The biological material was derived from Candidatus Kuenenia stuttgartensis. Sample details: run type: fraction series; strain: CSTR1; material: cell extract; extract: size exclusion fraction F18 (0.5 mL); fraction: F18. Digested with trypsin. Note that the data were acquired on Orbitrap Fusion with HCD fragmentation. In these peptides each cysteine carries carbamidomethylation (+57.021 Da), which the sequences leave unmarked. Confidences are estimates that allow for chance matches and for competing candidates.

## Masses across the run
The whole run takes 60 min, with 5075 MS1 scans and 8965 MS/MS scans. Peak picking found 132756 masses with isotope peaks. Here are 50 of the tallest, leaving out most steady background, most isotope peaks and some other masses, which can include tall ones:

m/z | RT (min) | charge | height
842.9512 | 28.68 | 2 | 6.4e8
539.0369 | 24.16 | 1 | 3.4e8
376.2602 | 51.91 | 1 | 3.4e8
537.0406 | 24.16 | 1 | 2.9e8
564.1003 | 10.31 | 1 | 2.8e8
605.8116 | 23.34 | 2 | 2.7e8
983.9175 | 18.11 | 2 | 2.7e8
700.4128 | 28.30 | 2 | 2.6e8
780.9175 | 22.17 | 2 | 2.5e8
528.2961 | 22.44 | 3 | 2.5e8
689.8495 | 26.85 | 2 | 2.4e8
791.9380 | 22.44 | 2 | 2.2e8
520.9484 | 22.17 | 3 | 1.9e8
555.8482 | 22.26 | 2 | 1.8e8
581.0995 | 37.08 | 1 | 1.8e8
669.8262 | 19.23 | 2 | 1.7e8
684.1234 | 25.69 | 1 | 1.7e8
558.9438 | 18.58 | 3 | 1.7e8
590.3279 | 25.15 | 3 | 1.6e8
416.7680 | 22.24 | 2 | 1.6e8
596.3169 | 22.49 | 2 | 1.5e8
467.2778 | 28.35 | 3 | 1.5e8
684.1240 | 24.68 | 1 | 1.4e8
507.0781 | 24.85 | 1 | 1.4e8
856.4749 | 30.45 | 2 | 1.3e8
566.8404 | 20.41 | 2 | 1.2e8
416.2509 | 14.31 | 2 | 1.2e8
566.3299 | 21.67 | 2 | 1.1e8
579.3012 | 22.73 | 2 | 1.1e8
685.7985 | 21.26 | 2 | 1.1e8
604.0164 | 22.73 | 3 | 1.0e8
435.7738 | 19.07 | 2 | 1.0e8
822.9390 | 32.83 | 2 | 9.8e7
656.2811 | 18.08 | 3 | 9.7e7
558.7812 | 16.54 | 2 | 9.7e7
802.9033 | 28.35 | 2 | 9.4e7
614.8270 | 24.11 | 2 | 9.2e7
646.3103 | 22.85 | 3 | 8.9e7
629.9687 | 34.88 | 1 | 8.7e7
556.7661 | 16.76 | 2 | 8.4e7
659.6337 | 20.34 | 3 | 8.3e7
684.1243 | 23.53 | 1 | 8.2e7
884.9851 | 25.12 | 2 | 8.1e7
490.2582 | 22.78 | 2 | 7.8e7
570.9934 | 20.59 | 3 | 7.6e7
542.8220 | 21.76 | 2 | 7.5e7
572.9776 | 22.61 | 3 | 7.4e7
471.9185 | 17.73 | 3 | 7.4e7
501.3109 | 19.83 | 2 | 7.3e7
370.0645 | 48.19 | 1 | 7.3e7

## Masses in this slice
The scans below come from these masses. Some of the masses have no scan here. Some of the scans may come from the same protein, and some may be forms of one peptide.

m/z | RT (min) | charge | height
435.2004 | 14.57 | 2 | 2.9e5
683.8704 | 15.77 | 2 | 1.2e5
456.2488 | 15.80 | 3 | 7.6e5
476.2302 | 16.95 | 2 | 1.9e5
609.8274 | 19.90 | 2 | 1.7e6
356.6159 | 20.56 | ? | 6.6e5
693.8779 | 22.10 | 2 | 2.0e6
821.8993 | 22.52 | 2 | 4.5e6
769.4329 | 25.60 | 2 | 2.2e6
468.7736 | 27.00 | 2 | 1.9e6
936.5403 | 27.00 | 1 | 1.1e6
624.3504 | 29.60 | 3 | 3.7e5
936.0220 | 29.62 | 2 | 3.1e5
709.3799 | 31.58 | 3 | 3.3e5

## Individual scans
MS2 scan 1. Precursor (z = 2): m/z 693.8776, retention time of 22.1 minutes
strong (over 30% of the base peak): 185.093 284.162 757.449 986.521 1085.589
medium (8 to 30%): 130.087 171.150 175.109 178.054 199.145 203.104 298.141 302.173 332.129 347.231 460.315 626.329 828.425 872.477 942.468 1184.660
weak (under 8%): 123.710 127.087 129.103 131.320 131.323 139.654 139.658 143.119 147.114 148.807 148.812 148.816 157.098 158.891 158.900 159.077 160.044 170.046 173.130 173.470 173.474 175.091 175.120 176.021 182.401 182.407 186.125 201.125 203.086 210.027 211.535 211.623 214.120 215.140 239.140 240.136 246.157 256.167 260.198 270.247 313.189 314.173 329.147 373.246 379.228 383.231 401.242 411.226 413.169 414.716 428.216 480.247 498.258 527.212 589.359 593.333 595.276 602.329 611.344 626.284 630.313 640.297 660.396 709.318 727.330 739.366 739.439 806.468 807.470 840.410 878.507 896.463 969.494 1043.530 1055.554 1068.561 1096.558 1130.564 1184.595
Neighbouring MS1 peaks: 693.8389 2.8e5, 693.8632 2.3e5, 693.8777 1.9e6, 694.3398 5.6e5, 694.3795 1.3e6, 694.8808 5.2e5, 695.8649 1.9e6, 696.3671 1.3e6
Assignments: y1-H2O (129.10) | y1-NH3 (130.09) | y1 (147.11) | VV-CO internal (171.15) | TV-CO internal (173.13) | a2 (175.11) | b2-H2O (185.09) | VN-CO internal (186.13) | VV internal (199.15) | TV internal (201.13) | b2 (203.10) | VN internal (214.12) | y2 (260.20) | b3-H2O (284.16) | PAE internal (298.14) | b3 (302.17) | VVN internal (313.19) | AEI internal (314.17) | VND internal (329.15) | y3 (347.23) | a4 (373.25) | y7(2+) (379.23) | b4-H2O (383.23) | b4 (401.24) | PAEI internal (411.23) | DPAE internal (413.17) | VVND internal (428.22) | y4 (460.32) | b5-NH3 (498.26) | y5 (589.36) | PAEISL internal (611.34) | b6 (630.31) | y6 (660.40) | y7-H2O (739.44) | y7 (757.45) | y8 (872.48) | y9-NH3 (969.49) | y9 (986.52) | y10-NH3 (1068.56) | y10 (1085.59) | y11 (1184.66)
Rank 1: TTVVNDPAEISLK
Assignment confidence: 0.99
Another precursor seems to contribute: AMEINPENIEAR (2+), giving y1 (175.12) | b2 (203.09) | y2 (246.16) | b3 (332.13) | y5 (602.33) | y7 (828.43) | y8 (942.47) | y9 (1055.55) | y10 (1184.60)

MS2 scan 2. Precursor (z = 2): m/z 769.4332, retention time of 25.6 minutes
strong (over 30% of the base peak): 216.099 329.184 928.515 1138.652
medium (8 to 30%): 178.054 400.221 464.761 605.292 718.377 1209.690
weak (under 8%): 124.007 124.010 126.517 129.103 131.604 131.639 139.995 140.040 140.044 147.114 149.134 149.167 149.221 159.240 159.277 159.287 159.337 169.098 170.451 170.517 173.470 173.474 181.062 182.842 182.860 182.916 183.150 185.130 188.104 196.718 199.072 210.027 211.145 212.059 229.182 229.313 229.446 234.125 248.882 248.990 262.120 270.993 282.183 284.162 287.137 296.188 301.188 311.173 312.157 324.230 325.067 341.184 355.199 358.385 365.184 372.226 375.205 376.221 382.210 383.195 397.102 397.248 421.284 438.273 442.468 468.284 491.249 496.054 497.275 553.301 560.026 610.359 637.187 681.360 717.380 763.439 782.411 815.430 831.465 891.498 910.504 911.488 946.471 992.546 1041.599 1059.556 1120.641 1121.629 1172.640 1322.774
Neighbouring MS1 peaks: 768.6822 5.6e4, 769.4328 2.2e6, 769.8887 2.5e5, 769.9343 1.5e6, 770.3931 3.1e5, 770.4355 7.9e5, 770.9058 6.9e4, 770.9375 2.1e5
Assignments: y1-H2O (129.10) | y1 (147.11) | AP internal (169.10) | PI-CO internal (183.15) | LA internal (185.13) | a2 (188.10) | b2-NH3 (199.07) | PI internal (211.15) | b2 (216.10) | LAP internal (282.18) | a3 (301.19) | b3-H2O (311.17) | b3-NH3 (312.16) | IPI internal (324.23) | b3 (329.18) | a4 (372.23) | y3 (376.22) | b4-H2O (382.21) | b4-NH3 (383.20) | b4 (400.22) | PIPI internal (421.28) | PIIN internal (438.27) | y8(2+) (464.76) | y4 (491.25) | b5 (497.28) | PIIND internal (553.30) | y5 (605.29) | b6 (610.36) | PIINDQ internal (681.36) | y6 (718.38) | y7 (831.47) | y8-H2O (910.50) | y8-NH3 (911.49) | y8 (928.52) | y9 (1041.60) | y10-H2O (1120.64) | y10-NH3 (1121.63) | y10 (1138.65) | y11 (1209.69) | y12 (1322.77)
Rank 1: SQLAPIPIINDQTK
Assignment confidence: 0.99

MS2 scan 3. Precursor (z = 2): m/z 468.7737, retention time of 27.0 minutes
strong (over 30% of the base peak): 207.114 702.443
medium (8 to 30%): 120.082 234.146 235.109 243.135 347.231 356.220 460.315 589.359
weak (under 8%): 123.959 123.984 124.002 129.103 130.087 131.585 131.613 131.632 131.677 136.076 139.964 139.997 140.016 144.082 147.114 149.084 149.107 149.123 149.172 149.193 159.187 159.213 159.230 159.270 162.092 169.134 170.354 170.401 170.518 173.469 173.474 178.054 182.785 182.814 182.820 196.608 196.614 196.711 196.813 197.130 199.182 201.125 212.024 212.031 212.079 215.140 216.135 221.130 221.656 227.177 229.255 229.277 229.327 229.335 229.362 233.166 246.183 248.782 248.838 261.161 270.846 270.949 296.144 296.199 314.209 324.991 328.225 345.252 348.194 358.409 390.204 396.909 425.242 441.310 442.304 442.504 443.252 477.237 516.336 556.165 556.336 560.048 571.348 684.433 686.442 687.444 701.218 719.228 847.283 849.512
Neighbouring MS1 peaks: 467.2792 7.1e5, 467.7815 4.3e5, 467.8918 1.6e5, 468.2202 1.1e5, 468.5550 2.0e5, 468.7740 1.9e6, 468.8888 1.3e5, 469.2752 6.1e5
Assignments: imm(F) (120.08) | y1-H2O (129.10) | y1-NH3 (130.09) | y1 (147.11) | II-CO internal (199.18) | IS internal (201.13) | a2 (207.11) | LE-CO internal (215.14) | y2-H2O (216.14) | y4-H2O(2+) (221.66) | II internal (227.18) | FL-CO internal (233.17) | y2 (234.15) | b2 (235.11) | LE internal (243.14) | FL internal (261.16) | IIS-H2O internal (296.20) | IIS internal (314.21) | y3 (347.23) | b3 (348.19) | LEI internal (356.22) | FLE internal (390.20) | y4-H2O (442.30) | EIIS internal (443.25) | y4 (460.32) | b4 (477.24) | y5-H2O (571.35) | y5 (589.36) | y6-H2O (684.43) | y6 (702.44) | y7 (849.51)
Rank 1: SFLEIISK
Assignment confidence: 0.99

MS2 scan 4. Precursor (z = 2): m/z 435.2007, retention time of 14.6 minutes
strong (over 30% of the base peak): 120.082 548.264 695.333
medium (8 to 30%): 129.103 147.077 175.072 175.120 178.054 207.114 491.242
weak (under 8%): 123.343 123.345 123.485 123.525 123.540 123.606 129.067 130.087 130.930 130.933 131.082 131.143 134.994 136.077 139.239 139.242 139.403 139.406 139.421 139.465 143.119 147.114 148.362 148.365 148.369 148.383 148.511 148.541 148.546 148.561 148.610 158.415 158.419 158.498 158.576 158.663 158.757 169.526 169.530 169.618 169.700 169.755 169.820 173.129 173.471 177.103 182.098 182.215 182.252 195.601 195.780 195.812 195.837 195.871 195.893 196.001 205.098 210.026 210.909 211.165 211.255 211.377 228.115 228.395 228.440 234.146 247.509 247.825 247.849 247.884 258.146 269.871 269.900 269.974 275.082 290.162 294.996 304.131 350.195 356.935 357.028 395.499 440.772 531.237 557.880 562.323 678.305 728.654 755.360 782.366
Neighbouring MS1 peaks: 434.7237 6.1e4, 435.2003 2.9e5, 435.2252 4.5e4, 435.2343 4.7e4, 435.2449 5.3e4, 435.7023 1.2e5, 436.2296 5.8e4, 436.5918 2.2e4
Assignments: imm(F) (120.08) | a2 (147.08) | b2 (175.07) | y1 (175.12) | FG-CO internal (177.10) | FG internal (205.10) | GGC internal (275.08) | b3-H2O (304.13) | y4 (491.24) | y5-NH3 (531.24) | y5 (548.26) | y6-NH3 (678.31) | y6 (695.33) | y7 (782.37)
Rank 1: SSFGGCVR
Assignment confidence: 0.99

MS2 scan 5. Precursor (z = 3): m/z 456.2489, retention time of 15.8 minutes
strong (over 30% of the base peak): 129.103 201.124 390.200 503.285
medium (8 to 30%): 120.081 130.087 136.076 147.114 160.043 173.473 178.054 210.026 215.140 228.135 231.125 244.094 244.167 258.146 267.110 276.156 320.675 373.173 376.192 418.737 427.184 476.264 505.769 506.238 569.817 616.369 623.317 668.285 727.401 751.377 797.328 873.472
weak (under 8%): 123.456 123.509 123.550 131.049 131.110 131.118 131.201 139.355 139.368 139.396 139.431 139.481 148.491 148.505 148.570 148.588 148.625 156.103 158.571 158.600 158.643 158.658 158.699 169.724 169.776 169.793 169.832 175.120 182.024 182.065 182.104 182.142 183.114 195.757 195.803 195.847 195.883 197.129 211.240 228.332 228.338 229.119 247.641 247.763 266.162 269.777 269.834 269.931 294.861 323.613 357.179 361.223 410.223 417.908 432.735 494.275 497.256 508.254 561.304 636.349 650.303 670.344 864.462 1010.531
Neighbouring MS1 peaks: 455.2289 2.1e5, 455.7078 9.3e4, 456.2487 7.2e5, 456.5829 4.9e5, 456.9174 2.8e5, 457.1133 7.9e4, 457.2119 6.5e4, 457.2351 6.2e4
Assignments: y1-H2O (129.10) | y1-NH3 (130.09) | y1 (147.11) | a2 (201.12) | IN internal (228.14) | b2 (229.12) | NE internal (244.09) | b4(2+) (247.64) | y2-H2O (258.15) | KH internal (266.16) | HE internal (267.11) | y2 (276.16) | INE internal (357.18) | y3-NH3 (373.17) | b6(2+) (376.19) | y3 (390.20) | y10(3+) (417.91) | b7(2+) (432.74) | b4-H2O (476.26) | b4 (494.28) | y8-NH3(2+) (497.26) | y4 (503.29) | y8(2+) (505.77) | HEQI internal (508.25) | y9-NH3(2+) (561.30) | y9(2+) (569.82) | y5 (616.37) | b5 (623.32) | y6-NH3 (727.40) | b6 (751.38) | b7 (864.46) | y7 (873.47) | y8 (1010.53)
Rank 1: DIKHEQIINEK
Assignment confidence: 0.99

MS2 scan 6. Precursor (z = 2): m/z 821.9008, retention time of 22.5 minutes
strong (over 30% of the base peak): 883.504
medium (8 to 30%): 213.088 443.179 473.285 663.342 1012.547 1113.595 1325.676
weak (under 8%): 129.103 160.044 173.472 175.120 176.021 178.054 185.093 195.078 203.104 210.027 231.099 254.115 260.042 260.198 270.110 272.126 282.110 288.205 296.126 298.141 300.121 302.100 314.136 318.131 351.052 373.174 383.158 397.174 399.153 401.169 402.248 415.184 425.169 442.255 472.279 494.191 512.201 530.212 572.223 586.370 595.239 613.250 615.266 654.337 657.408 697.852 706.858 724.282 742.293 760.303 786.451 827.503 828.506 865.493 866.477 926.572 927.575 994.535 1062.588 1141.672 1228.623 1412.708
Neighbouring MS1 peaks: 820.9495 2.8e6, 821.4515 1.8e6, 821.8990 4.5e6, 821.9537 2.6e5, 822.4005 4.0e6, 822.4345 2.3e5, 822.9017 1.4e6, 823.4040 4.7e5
Assignments: y1 (175.12) | SP internal (185.09) | a2 (203.10) | b2-H2O (213.09) | b2 (231.10) | y2 (288.21) | PDT-H2O internal (296.13) | PEA internal (298.14) | b3-H2O (300.12) | PDT internal (314.14) | b3 (318.13) | b4-H2O (397.17) | TSPD internal (401.17) | y3 (402.25) | b4 (415.18) | y8(2+) (442.26) | PDTE internal (443.18) | y4 (473.29) | b5-H2O (512.20) | b5 (530.21) | y5 (586.37) | b6-H2O (613.25) | y12-H2O(2+) (654.34) | y6 (657.41) | y12(2+) (663.34) | y13-H2O(2+) (697.85) | y13(2+) (706.86) | b7-H2O (742.29) | b7 (760.30) | y7 (786.45) | y8-H2O (865.49) | y8-NH3 (866.48) | y8 (883.50) | y9-H2O (994.54) | y9 (1012.55) | y10 (1113.60) | y11 (1228.62) | y12 (1325.68) | y13 (1412.71)
Rank 1: ETSPDTEPEAIANLR
Assignment confidence: 0.99

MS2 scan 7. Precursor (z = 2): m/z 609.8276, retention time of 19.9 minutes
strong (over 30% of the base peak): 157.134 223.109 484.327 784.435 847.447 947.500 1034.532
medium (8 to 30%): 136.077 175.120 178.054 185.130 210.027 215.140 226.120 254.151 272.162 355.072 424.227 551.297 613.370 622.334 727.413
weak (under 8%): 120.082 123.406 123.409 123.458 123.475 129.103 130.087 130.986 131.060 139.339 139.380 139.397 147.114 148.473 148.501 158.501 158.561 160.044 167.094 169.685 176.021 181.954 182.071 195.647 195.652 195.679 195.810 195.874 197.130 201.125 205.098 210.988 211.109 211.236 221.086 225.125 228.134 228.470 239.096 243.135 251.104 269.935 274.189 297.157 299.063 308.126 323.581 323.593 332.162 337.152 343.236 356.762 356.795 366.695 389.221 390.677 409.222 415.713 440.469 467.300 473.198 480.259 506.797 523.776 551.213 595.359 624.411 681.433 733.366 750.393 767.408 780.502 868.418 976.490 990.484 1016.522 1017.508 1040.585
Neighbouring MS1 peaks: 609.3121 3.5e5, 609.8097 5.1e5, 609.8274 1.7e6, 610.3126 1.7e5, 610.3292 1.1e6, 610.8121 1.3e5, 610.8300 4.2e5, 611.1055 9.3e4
Assignments: imm(Y) (136.08) | a2 (157.13) | y1 (175.12) | b2 (185.13) | IS internal (201.13) | SY-CO internal (223.11) | SY internal (251.10) | b3-H2O (254.15) | b3 (272.16) | y2 (274.19) | SYG internal (308.13) | y4-NH3 (467.30) | y4 (484.33) | y5-H2O (595.36) | y5 (613.37) | y6 (727.41) | y7-NH3 (767.41) | y7 (784.44) | y8 (947.50) | y9-H2O (1016.52) | y9-NH3 (1017.51) | y9 (1034.53)
Rank 1: AISYGNEPIVR
Assignment confidence: 0.99
Another precursor seems to contribute: EIEPQAAASFR (2+), giving b2 (243.14) | y3 (409.22) | y4 (480.26) | y5 (551.30) | y6 (622.33) | y7 (750.39) | y8 (847.45) | y9 (976.49)

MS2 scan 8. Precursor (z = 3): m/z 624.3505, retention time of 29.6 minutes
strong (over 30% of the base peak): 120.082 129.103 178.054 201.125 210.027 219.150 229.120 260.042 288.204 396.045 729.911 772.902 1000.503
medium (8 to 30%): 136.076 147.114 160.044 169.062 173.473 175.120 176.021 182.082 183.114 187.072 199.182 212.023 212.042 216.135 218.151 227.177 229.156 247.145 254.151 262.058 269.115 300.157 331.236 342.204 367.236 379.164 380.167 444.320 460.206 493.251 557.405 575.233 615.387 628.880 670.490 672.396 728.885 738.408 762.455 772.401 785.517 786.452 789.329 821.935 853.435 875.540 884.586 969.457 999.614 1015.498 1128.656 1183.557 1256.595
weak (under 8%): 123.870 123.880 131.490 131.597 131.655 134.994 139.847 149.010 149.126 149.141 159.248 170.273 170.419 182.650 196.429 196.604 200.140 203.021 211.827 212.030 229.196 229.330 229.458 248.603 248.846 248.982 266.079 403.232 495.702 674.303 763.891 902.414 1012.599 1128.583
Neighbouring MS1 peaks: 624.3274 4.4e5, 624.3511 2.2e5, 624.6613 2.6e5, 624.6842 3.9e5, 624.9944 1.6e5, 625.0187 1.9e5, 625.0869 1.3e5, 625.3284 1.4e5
Assignments: y1-H2O (129.10) | y1 (147.11) | b2-H2O (169.06) | b2 (187.07) | y2-H2O (200.14) | y2-NH3 (201.13) | y2 (218.15) | b3 (300.16) | y3 (331.24) | IID internal (342.20) | y4 (444.32) | DSKE internal (460.21) | y5 (557.41) | y11(2+) (628.88) | y6 (670.49) | y12(2+) (672.40) | y13(2+) (729.91) | y7 (785.52) | y14(2+) (786.45) | y8 (884.59) | b9-H2O (969.46) | y9 (999.61) | y10 (1128.66) | b11-H2O (1183.56)
Rank 1: EGIIDSKEDVDLILLAK
Assignment confidence: 0.99

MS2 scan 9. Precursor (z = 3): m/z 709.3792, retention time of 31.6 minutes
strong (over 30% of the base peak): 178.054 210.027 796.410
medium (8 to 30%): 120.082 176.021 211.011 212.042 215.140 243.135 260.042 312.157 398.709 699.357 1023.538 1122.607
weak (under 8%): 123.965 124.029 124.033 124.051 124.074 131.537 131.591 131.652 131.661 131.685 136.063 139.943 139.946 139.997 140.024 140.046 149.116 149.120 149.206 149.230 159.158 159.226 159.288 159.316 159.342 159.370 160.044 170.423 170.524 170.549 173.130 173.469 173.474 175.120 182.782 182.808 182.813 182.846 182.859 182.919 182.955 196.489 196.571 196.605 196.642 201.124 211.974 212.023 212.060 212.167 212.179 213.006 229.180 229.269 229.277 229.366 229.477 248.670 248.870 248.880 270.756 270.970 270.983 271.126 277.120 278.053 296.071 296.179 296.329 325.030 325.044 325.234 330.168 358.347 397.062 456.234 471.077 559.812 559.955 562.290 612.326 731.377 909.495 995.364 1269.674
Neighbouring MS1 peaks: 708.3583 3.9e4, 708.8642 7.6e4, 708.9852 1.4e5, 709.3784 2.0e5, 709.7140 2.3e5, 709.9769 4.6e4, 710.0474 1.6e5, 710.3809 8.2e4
Assignments: imm(F) (120.08) | y1 (175.12) | a2 (215.14) | b2 (243.14) | b3-H2O (312.16) | b3 (330.17) | y8(2+) (398.71) | y4 (456.23) | y6 (612.33) | y7 (699.36) | y8 (796.41) | y9 (909.50) | y10 (1023.54) | y11 (1122.61) | y12 (1269.67)
Rank 1: LESIVDSLFVNIPSGVGSHR
Assignment confidence: 0.99

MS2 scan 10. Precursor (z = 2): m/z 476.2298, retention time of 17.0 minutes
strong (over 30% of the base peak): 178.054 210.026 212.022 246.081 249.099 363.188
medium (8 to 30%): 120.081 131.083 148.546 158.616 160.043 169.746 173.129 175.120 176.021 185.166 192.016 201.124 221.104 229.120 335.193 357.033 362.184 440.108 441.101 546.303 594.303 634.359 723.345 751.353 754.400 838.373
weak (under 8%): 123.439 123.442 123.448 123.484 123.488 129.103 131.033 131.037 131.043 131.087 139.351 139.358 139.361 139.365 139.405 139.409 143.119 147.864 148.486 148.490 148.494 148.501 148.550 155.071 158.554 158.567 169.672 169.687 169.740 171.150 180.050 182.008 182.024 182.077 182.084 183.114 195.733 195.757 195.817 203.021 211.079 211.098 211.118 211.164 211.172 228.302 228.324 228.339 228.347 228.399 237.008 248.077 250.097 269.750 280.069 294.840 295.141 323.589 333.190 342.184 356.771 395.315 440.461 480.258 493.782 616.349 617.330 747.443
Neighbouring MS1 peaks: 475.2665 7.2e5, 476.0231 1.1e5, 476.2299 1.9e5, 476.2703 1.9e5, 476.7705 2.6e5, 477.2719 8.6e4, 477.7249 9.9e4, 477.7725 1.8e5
Assignments: imm(F) (120.08) | y1 (175.12) | a2 (201.12) | b2 (229.12) | y3 (333.19) | y4 (480.26) | y5 (594.30) | y6 (723.35) | y7 (838.37)
Rank 1: LDENFGTR
Assignment confidence: 0.90

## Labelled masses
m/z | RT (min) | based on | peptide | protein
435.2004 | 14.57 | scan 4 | SSFGGCVR | TldD protein, part of proposed TldE/TldD proteolytic complex (Q1PX64)
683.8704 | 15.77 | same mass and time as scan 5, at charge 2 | DIKHEQIINEK | RNA-free ribonuclease P (A0A2C9CBU3)
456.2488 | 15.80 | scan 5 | DIKHEQIINEK | RNA-free ribonuclease P (A0A2C9CBU3)
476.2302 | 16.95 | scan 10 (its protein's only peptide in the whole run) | LDENFGTR | DUF5615 domain-containing protein (Q1PX34) (rests on one peptide)
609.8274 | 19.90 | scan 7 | AISYGNEPIVR | TldD protein, part of proposed TldE/TldD proteolytic complex (Q1PX64)
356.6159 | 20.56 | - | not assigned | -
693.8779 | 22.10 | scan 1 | TTVVNDPAEISLK | TldD protein, part of proposed TldE/TldD proteolytic complex (Q1PX64)
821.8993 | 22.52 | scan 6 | ETSPDTEPEAIANLR | RNA-free ribonuclease P (A0A2C9CBU3)
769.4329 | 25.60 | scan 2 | SQLAPIPIINDQTK | TldD protein, part of proposed TldE/TldD proteolytic complex (Q1PX64)
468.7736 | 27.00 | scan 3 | SFLEIISK | RNA-free ribonuclease P (A0A2C9CBU3)
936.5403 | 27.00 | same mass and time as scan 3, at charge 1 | SFLEIISK | RNA-free ribonuclease P (A0A2C9CBU3)
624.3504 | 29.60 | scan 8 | EGIIDSKEDVDLILLAK | RNA-free ribonuclease P (A0A2C9CBU3)
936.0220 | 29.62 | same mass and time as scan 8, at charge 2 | EGIIDSKEDVDLILLAK | RNA-free ribonuclease P (A0A2C9CBU3)
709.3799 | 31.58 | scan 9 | LESIVDSLFVNIPSGVGSHR | rtcB

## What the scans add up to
- Scans 1, 2, 4 and 7: 4 peptides of TldD protein, part of proposed TldE/TldD proteolytic complex (KsCSTR_43030, Q1PX64, Kuenenia stuttgartiensis). These scans cover residues 43-50, 87-113 and 326-336 of its 453 residues.
- Scans 3, 5, 6 and 8: 4 peptides of RNA-free ribonuclease P (KSMBR1_0658, A0A2C9CBU3, Kuenenia stuttgartiensis). These scans cover residues 4-14, 41-48, 122-136 and 145-161 of its 202 residues.